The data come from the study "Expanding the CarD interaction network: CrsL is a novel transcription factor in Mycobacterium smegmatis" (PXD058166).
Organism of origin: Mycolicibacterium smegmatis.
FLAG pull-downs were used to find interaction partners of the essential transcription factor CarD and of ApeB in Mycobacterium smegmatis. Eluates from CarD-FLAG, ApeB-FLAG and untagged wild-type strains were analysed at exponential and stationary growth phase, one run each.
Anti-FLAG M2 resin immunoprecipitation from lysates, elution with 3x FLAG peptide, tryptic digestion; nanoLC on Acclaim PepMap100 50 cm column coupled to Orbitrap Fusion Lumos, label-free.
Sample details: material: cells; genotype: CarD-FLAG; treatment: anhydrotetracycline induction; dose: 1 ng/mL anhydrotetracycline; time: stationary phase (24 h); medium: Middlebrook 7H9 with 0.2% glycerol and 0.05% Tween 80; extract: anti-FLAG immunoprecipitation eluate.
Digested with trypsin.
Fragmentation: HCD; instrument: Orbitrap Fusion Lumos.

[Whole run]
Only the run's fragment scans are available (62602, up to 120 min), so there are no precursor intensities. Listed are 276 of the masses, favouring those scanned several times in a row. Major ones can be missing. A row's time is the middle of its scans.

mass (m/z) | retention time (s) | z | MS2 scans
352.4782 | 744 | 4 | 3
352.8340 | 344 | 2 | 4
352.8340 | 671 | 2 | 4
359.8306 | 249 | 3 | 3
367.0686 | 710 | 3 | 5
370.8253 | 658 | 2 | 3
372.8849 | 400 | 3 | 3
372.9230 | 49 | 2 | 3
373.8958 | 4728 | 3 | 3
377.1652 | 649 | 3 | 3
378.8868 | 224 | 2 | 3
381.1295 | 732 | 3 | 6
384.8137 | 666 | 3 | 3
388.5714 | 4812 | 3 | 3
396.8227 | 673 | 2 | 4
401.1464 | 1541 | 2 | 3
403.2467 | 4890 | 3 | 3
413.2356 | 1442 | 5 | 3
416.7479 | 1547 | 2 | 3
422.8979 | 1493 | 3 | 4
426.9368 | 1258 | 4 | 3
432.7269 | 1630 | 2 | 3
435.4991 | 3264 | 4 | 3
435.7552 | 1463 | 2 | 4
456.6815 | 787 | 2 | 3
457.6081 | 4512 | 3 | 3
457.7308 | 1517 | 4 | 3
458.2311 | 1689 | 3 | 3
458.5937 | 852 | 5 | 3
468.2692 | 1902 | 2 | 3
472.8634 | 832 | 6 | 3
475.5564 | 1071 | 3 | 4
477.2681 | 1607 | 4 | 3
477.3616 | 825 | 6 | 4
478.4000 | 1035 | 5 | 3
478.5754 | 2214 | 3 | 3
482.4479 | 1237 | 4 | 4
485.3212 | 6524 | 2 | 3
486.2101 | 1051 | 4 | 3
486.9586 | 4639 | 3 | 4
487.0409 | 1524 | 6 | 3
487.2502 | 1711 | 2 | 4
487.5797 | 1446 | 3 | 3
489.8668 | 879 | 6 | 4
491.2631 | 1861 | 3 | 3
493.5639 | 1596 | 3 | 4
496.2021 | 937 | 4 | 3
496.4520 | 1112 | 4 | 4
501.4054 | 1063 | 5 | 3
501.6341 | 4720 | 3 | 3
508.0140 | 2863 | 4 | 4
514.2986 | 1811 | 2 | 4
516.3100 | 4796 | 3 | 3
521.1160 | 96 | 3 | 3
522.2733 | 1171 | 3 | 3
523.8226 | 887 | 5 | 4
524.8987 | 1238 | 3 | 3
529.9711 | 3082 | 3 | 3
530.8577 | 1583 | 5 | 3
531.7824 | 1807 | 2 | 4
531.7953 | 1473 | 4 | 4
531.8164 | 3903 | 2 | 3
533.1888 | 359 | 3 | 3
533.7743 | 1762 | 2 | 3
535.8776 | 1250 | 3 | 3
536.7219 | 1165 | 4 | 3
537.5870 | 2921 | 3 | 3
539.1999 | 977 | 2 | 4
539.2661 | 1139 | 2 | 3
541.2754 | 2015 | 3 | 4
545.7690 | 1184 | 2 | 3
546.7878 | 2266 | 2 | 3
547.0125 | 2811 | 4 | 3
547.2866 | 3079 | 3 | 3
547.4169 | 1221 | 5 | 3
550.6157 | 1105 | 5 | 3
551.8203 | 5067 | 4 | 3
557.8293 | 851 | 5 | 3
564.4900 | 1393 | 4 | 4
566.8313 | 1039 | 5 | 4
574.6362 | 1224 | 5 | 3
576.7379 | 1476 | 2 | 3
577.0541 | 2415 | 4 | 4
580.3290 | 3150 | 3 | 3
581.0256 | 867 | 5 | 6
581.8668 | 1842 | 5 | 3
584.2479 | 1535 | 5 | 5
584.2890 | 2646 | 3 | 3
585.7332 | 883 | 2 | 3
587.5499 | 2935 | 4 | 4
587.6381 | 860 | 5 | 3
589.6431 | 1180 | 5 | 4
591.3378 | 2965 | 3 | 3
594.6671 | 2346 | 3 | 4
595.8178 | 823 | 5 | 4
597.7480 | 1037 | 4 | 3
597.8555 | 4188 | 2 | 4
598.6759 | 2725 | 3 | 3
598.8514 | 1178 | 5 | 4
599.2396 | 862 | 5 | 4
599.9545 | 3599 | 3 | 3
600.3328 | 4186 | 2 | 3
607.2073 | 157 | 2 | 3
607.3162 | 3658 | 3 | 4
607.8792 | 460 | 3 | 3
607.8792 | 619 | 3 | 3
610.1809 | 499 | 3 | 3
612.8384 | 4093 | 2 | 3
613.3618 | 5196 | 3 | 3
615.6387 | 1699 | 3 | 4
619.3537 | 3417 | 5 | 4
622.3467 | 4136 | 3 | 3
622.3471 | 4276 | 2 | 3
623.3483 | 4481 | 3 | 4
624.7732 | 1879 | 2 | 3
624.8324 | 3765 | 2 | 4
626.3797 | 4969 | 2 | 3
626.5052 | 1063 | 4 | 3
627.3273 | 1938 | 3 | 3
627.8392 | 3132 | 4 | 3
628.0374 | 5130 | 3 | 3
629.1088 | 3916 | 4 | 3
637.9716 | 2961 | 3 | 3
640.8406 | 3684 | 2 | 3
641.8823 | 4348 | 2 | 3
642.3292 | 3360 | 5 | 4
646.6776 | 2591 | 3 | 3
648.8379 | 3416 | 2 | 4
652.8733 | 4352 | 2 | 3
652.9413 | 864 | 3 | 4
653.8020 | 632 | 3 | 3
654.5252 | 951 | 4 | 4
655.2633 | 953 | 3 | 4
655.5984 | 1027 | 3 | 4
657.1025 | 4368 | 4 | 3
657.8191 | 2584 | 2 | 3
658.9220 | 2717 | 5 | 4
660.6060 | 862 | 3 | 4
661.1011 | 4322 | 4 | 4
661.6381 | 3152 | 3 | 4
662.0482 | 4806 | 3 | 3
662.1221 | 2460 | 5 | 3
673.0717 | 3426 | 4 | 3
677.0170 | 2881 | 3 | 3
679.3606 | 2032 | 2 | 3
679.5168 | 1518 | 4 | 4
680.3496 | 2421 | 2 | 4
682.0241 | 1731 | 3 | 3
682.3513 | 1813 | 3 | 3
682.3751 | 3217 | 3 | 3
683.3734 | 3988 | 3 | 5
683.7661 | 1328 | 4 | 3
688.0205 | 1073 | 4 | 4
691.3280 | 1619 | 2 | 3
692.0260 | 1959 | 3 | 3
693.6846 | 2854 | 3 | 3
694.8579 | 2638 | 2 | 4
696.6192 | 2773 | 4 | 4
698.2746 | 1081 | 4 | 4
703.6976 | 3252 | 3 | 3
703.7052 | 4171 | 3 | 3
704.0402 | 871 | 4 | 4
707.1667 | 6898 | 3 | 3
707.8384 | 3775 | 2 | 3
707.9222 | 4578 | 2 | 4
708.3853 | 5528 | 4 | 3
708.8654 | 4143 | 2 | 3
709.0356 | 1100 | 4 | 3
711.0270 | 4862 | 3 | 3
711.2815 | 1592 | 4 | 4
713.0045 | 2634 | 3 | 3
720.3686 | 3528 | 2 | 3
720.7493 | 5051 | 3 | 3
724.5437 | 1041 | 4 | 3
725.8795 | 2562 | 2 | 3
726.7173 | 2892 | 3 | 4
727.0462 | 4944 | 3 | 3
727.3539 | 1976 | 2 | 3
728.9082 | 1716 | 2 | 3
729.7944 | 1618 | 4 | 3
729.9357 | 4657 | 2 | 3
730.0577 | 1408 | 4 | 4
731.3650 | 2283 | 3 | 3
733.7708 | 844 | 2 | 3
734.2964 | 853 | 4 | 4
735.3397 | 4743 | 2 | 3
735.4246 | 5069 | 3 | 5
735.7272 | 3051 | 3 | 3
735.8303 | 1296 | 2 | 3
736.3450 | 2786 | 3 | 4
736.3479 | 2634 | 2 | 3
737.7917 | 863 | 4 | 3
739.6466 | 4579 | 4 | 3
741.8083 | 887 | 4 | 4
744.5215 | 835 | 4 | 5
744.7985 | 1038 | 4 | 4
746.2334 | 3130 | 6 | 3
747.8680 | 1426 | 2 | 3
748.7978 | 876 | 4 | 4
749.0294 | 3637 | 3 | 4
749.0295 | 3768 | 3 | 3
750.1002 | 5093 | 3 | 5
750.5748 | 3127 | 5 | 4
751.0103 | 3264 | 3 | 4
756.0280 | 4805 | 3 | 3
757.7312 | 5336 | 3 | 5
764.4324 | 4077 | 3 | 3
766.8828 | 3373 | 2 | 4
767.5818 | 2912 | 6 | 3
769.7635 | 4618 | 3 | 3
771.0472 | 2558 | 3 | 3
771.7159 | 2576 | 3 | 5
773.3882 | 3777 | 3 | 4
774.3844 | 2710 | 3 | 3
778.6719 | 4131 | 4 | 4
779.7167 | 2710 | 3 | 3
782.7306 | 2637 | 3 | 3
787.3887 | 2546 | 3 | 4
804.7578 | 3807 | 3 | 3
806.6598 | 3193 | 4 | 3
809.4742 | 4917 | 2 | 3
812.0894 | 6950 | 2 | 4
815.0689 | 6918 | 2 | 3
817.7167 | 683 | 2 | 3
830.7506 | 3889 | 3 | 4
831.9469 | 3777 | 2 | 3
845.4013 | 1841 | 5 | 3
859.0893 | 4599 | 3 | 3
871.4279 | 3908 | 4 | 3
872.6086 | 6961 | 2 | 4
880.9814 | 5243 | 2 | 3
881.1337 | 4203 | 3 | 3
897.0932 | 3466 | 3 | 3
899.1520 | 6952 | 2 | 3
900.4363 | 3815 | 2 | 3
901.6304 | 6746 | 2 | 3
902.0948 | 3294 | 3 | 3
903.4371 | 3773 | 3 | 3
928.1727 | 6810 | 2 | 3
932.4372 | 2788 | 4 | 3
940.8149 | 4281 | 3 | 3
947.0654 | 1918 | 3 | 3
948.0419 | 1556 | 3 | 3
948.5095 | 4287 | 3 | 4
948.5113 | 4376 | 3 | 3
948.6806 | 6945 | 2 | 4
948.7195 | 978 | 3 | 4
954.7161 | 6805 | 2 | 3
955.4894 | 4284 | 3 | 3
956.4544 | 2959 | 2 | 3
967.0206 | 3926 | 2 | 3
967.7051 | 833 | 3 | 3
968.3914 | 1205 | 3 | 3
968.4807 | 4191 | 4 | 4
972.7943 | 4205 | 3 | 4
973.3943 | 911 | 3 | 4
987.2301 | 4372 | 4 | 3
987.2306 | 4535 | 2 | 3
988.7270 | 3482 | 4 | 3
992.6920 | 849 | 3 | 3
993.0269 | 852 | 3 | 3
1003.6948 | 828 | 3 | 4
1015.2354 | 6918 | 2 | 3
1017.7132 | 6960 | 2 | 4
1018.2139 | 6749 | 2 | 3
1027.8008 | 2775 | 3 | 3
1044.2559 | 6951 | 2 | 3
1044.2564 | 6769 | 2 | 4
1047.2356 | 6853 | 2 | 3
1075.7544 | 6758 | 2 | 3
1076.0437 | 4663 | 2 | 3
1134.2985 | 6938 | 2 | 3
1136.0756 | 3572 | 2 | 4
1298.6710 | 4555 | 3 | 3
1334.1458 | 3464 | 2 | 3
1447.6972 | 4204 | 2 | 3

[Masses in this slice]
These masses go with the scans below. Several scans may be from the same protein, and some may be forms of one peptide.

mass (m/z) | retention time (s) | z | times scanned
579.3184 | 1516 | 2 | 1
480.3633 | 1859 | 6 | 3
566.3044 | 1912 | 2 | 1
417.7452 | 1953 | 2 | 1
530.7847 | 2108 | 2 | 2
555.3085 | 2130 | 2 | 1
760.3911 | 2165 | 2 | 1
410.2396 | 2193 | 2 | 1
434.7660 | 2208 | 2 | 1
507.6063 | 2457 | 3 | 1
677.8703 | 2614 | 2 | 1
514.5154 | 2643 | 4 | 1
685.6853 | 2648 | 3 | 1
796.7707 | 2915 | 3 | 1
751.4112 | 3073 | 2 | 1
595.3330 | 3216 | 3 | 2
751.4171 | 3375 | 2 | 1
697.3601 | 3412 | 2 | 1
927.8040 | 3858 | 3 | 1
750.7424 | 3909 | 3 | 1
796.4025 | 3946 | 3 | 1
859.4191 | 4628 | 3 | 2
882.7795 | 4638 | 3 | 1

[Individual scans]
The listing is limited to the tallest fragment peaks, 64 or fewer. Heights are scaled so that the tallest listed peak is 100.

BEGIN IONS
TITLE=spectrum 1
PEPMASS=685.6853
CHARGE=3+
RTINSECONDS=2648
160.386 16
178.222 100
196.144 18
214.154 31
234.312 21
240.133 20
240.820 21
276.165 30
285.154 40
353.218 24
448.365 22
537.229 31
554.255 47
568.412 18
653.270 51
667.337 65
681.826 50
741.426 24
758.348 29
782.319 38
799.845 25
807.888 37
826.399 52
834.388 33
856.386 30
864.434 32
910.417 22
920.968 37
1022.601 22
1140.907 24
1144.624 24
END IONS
Potential peptides:
* DVLLEQVWGYRHPADTR	high
Explained peaks: 276.165: y2, 807.888: y13^2, 864.434: y14^2, 920.968: y15^2

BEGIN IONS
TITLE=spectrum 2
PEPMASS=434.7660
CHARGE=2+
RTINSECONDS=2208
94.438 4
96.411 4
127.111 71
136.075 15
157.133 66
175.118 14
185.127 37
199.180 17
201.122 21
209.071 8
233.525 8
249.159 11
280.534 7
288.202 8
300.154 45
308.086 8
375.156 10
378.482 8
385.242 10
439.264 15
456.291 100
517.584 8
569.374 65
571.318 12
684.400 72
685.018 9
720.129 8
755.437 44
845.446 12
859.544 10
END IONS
Potential peptides:
* IADLPARL	high
Explained peaks: 288.202: y2, 456.291: y4, 569.374: y5, 684.400: y6, 755.437: y7, 185.127: b2, 300.154: b3, 439.264: y4-17, 157.133: a2

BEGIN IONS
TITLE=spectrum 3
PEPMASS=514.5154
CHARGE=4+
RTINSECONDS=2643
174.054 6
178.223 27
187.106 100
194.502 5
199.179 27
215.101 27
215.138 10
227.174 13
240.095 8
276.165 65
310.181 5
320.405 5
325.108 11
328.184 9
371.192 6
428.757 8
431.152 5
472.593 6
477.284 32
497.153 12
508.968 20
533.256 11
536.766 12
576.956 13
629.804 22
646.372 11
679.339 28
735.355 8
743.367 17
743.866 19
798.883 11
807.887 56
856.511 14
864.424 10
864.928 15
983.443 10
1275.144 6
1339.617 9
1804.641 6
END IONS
The same neutral mass as scan 1, in a different charge state and at about the same time. Recurring here: scan 1's y2, y13^2 and y14^2.
Potential peptides:
* DVLLEQVWGYRHPADTR	very high
Explained peaks: 276.165: y2, 536.766: y9^2, 629.804: y10^2, 679.339: y11^2, 743.367: y12^2, 807.887: y13^2, 864.424: y14^2, 215.101: b2, 328.184: b3, 798.883: y13-18^2, 187.106: a2, 199.179: internal LL-28, 227.174: internal LL, 371.192: internal LEQ, 743.866: y12^2 iso1, 864.928: y14^2 iso1

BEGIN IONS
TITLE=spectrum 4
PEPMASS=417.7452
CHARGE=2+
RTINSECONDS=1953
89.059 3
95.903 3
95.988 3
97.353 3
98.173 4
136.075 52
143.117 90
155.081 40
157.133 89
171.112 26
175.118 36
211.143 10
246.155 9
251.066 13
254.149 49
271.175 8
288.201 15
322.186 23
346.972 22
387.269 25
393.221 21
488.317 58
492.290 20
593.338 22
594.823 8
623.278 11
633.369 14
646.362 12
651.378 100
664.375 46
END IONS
Potential peptides:
* GIATVFAR	very high
Explained peaks: 175.118: y1, 246.155: y2, 393.221: y3, 492.290: y4, 593.338: y5, 664.375: y6, 171.112: b2, 646.362: y6-18, 143.117: a2

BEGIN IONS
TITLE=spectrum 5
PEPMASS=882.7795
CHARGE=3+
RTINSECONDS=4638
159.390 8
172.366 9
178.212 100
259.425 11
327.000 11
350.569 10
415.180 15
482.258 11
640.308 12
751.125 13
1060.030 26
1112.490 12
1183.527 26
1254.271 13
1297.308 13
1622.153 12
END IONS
Potential peptides:
* IEDGIPVLLVDEAVAIEDDAEHQR	low
Explained peaks: 640.308: y5, 1112.490: y9, 1183.527: y10, 1060.030: y19^2, 415.180: b4

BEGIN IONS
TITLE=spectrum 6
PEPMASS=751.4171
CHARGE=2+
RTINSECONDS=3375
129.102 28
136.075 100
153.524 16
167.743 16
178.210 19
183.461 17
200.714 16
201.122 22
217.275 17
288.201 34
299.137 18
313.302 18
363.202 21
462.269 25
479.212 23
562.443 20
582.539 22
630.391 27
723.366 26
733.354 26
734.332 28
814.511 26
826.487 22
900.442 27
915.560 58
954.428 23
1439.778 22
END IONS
Potential peptides:
* SEEQLTALTAGILR	moderate
Explained peaks: 288.201: y2, 630.391: y6, 814.511: y8, 915.560: y9

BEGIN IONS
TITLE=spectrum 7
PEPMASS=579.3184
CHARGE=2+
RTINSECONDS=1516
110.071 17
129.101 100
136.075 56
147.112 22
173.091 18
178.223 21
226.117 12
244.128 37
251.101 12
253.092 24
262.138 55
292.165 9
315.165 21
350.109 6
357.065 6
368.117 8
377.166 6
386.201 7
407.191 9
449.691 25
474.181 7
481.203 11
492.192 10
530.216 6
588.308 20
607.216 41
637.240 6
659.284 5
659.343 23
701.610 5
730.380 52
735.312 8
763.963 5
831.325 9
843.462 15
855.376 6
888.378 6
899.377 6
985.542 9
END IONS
Potential peptides:
* TAAAIAAGQLDR	very high
Explained peaks: 588.308: y5, 659.343: y6, 730.380: y7, 843.462: y8, 985.542: y10, 173.091: b2, 244.128: b3, 315.165: b4, 386.201: y3-17, 226.117: b3-18

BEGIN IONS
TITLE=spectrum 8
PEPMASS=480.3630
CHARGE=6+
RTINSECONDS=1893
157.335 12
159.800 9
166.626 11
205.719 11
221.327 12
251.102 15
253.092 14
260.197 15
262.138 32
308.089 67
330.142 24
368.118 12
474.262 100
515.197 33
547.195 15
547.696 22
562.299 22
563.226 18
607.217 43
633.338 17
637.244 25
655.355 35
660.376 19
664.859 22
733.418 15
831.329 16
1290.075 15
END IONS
Potential peptides: no confident match

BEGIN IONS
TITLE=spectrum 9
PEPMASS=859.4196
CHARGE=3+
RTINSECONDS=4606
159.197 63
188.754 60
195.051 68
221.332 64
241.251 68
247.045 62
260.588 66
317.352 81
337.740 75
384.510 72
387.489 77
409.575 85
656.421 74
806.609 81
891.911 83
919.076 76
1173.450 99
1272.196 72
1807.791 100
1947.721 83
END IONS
Potential peptides: unassigned

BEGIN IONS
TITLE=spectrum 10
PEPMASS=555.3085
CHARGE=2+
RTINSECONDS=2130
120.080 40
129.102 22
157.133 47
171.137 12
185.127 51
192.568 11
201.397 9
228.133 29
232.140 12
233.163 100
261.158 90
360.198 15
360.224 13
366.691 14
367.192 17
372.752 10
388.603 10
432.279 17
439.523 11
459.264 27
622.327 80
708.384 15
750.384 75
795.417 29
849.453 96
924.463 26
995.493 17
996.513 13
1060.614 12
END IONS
Potential peptides:
* LFVQYVQGR	very high
Explained peaks: 232.140: y2, 360.198: y3, 459.264: y4, 622.327: y5, 750.384: y6, 849.453: y7, 996.513: y8, 261.158: b2, 360.224: b3, 233.163: a2, 228.133: internal VQ, 120.080: F immonium

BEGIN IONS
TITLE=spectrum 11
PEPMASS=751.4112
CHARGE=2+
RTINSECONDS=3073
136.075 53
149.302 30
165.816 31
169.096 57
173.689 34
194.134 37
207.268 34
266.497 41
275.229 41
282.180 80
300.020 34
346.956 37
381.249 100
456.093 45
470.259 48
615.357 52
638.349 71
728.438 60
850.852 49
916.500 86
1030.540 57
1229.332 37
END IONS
Potential peptides:
* LSSALNGMLAQIQR	high
Explained peaks: 615.357: y5, 728.438: y6, 916.500: y8, 1030.540: y9

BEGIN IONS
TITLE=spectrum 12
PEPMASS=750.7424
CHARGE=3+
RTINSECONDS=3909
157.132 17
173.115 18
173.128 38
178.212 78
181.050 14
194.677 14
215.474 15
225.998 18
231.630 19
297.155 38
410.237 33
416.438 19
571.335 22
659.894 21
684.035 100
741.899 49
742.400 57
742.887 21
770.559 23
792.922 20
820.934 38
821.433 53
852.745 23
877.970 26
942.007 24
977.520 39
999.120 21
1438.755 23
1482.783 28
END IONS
Potential peptides:
* SIPAGALGTPEDIGHLAAFLATK	low
Explained peaks: 571.335: y11^2, 1482.783: y14, 741.899: y14^2, 820.934: y16^2, 684.035: y21^3, 173.128: a2, 742.400: y14^2 iso1, 821.433: y16^2 iso1

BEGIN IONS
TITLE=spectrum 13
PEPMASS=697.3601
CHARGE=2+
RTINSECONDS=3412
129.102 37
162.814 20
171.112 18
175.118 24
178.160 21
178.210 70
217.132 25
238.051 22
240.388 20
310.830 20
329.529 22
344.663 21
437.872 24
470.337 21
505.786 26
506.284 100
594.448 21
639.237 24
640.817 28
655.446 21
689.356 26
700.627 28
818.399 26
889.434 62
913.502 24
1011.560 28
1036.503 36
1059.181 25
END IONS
Potential peptides:
* LPFFAELDASQR	very high
Explained peaks: 175.118: y1, 689.356: y6, 818.399: y7, 889.434: y8, 1036.503: y9, 640.817: y11^2

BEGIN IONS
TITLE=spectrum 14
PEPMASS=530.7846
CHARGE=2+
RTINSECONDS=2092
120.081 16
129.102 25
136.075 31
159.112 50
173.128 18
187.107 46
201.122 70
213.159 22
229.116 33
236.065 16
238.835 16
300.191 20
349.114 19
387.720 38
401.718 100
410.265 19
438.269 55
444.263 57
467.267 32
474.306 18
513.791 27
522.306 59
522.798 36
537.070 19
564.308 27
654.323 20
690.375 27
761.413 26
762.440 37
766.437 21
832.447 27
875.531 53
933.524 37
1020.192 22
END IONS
Potential peptides:
* DLAASEVLSR	high
Explained peaks: 474.306: y4, 690.375: y6, 761.413: y7, 832.447: y8, 229.116: b2, 201.122: a2

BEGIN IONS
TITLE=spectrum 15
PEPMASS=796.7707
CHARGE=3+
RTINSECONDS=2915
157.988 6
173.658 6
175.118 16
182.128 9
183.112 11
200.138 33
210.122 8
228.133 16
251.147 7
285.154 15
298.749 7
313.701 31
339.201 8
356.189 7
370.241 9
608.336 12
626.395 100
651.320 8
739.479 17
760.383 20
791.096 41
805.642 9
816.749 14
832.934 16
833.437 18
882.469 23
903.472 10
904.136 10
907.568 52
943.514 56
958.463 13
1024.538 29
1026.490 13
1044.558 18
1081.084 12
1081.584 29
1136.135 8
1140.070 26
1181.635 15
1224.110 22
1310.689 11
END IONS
Potential peptides:
* QVIGNLVANAVQHTPETAGITVR	high
Explained peaks: 175.118: y1, 943.514: y9, 1044.558: y10, 832.934: y16^2, 882.469: y17^2, 1024.538: y20^2, 1081.084: y21^2, 228.133: b2, 210.122: b2-18, 608.336: b6-17, 200.138: a2, 791.096: parent-17^3, 285.154: internal IGN, 356.189: internal VANA, 833.437: y16^2 iso1, 1081.584: y21^2 iso1

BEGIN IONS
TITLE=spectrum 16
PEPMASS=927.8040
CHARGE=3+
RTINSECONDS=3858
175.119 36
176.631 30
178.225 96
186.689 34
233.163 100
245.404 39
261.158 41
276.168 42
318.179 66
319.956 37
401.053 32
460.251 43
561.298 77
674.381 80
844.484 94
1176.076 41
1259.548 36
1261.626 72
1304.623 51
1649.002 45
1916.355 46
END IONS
Potential peptides:
* FLGIDNVLSNKFETDEDGLITGEVR	high
Explained peaks: 175.119: y1, 460.251: y4, 561.298: y5, 674.381: y6, 844.484: y8, 1304.623: y12, 1176.076: y21^2, 261.158: b2, 318.179: b3, 233.163: a2, 276.168: internal KF

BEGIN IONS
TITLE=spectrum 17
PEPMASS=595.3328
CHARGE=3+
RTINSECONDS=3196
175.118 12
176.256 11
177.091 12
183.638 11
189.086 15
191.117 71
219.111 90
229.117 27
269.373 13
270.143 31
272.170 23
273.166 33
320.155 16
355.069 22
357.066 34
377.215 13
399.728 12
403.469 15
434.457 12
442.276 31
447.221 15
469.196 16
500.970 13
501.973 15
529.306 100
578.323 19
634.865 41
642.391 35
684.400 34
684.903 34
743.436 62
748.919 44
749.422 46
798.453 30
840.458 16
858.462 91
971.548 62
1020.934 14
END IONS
Potential peptides:
* STVEVLEAVPDSLLRR	high
Explained peaks: 175.118: y1, 578.323: y10^2, 634.865: y11^2, 684.400: y12^2, 748.919: y13^2, 798.453: y14^2, 189.086: b2, 840.458: y15-17^2, 270.143: b3-18, 684.903: y12^2 iso1, 749.422: y13^2 iso1

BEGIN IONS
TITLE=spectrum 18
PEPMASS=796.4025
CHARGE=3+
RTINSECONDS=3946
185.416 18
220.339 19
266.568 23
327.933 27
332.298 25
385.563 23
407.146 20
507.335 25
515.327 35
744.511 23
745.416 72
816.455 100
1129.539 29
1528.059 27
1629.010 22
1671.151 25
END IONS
Potential peptides:
* LGADEIVNSTEIDDVATEIVQR	low
Explained peaks: 515.327: y4, 745.416: y6, 816.455: y7, 1129.539: b11

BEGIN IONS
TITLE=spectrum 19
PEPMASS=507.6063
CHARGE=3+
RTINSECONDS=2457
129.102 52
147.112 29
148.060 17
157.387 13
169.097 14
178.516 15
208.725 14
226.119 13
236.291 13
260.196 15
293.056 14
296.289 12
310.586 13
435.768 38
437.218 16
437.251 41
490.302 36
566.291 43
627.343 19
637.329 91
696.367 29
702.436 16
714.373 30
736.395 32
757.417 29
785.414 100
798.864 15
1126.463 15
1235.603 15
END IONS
Potential peptides:
* RIELDSAVAEYVR	very high
Explained peaks: 437.251: y3, 566.291: y4, 637.329: y5, 736.395: y6, 627.343: b5, 714.373: b6, 785.414: b7, 696.367: b6-18, 757.417: a7

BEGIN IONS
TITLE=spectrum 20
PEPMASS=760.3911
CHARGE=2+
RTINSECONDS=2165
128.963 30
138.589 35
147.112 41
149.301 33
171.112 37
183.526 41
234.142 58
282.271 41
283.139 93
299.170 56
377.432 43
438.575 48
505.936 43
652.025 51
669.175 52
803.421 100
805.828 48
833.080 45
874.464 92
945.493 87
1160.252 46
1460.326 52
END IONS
Potential peptides:
* AVQEFAAANGVDLSK	very high
Explained peaks: 147.112: y1, 234.142: y2, 803.421: y8, 874.464: y9, 945.493: y10, 171.112: b2, 299.170: b3

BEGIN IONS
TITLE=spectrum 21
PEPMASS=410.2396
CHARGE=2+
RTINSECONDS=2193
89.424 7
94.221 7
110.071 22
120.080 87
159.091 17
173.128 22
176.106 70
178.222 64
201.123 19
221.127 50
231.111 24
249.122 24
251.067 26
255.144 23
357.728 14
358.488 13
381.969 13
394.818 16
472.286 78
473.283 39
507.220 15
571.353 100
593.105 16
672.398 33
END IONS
Potential peptides:
* FTVSLPR	moderate
Explained peaks: 472.286: y4, 571.353: y5, 672.398: y6, 249.122: b2, 255.144: y2-17, 231.111: b2-18, 221.127: a2, 173.128: internal TV-28, 201.123: internal TV, 120.080: F immonium

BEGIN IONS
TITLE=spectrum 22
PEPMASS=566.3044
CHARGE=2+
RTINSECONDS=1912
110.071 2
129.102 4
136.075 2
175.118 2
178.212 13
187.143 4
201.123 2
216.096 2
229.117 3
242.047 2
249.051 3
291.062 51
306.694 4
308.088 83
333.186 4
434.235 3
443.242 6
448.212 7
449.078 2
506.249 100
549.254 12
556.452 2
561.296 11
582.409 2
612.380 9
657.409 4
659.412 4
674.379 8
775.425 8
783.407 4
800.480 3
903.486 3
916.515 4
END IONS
Potential peptides:
* IDQTLLDASR	high
Explained peaks: 175.118: y1, 333.186: y3, 448.212: y4, 561.296: y5, 674.379: y6, 775.425: y7, 903.486: y8, 229.117: b2, 443.242: y8-18^2, 201.123: a2

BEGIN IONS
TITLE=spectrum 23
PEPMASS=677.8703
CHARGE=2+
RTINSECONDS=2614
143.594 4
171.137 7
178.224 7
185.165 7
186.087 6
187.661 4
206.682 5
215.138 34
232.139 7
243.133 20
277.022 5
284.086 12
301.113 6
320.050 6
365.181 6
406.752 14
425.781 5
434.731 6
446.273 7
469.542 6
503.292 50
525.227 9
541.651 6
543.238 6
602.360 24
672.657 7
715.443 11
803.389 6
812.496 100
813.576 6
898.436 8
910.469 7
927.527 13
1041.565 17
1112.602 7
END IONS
Potential peptides:
* ELANDPLVGTLGR	very high
Explained peaks: 232.139: y2, 446.273: y4, 503.292: y5, 602.360: y6, 715.443: y7, 812.496: y8, 406.752: y8^2, 927.527: y9, 1041.565: y10, 1112.602: y11, 243.133: b2, 543.238: b5, 525.227: b5-18, 215.138: a2, 186.087: internal AN, 301.113: internal AND

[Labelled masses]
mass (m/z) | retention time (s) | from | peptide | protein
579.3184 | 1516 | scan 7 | TAAAIAAGQLDR | phoR
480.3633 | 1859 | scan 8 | unknown | -
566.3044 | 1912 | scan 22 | IDQTLLDASR | phoR
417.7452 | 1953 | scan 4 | GIATVFAR | Short-chain dehydrogenase/reductase SDR (I7FEB9)
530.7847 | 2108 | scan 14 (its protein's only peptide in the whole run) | DLAASEVLSR | Integral membrane protein (I7GG50) (rests on one peptide)
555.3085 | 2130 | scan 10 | LFVQYVQGR | Transmembrane phospholipid biosynthesis bifunctional enzyme plsC: L-3-phosphoserine phosphatase + 1-acyl-sn-glycerol-3-phosphate acyltransferase (I7GDY7)
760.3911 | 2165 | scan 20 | AVQEFAAANGVDLSK | Transmembrane phospholipid biosynthesis bifunctional enzyme plsC: L-3-phosphoserine phosphatase + 1-acyl-sn-glycerol-3-phosphate acyltransferase (I7GDY7)
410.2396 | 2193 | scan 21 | FTVSLPR (uncertain) | phoR, if the peptide is right
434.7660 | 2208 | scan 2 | IADLPARL | phoR
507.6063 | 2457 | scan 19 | RIELDSAVAEYVR | Uncharacterized protein (I7FC48)
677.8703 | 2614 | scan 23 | ELANDPLVGTLGR | Transmembrane phospholipid biosynthesis bifunctional enzyme plsC: L-3-phosphoserine phosphatase + 1-acyl-sn-glycerol-3-phosphate acyltransferase (I7GDY7)
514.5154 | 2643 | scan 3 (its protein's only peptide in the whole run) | DVLLEQVWGYRHPADTR | mtrA (rests on one peptide)
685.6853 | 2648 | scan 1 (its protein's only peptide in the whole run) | DVLLEQVWGYRHPADTR | mtrA (rests on one peptide)
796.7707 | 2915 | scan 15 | QVIGNLVANAVQHTPETAGITVR | phoR
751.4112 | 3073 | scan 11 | LSSALNGMLAQIQR | phoR
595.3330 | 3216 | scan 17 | STVEVLEAVPDSLLRR | Regulator of polyketide synthase expression (A0R0B1)
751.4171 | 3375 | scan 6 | SEEQLTALTAGILR (uncertain) | Regulator of polyketide synthase expression (A0R0B1), if the peptide is right
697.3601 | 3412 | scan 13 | LPFFAELDASQR | Regulator of polyketide synthase expression (A0R0B1)
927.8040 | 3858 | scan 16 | FLGIDNVLSNKFETDEDGLITGEVR | Transmembrane phospholipid biosynthesis bifunctional enzyme plsC: L-3-phosphoserine phosphatase + 1-acyl-sn-glycerol-3-phosphate acyltransferase (I7GDY7)
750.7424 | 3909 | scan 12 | SIPAGALGTPEDIGHLAAFLATK (uncertain) | Short-chain dehydrogenase/reductase SDR (I7FEB9), if the peptide is right
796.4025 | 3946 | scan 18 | LGADEIVNSTEIDDVATEIVQR (uncertain) | Alcohol dehydrogenase (A0QU20), if the peptide is right
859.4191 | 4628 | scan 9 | unknown | -
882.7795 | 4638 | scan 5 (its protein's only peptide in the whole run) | IEDGIPVLLVDEAVAIEDDAEHQR (uncertain) | UPF0434 protein MSMEG_3764 (A0QYS1), if the peptide is right (rests on one peptide)

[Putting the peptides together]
- Scans 2, 7, 11, 15 and 22: 5 peptides of histidine kinase (phoR, I7G934). These scans cover residues 49-58, 196-207, 221-234, 368-390 and 472-479 of its 479 residues. Scan 21 may belong here too.
- Scans 10, 16, 20 and 23: 4 peptides of Transmembrane phospholipid biosynthesis bifunctional enzyme plsC: L-3-phosphoserine phosphatase + 1-acyl-sn-glycerol-3-phosphate acyltransferase (MSMEI_4587, I7GDY7). These scans cover residues 106-114, 150-174, 186-200 and 348-360 of its 518 residues.
- Scans 13 and 17: 2 peptides of Regulator of polyketide synthase expression (MSMEG_4324, A0R0B1). These scans cover residues 11-26 and 46-57 of its 428 residues. Scan 6 may belong here too.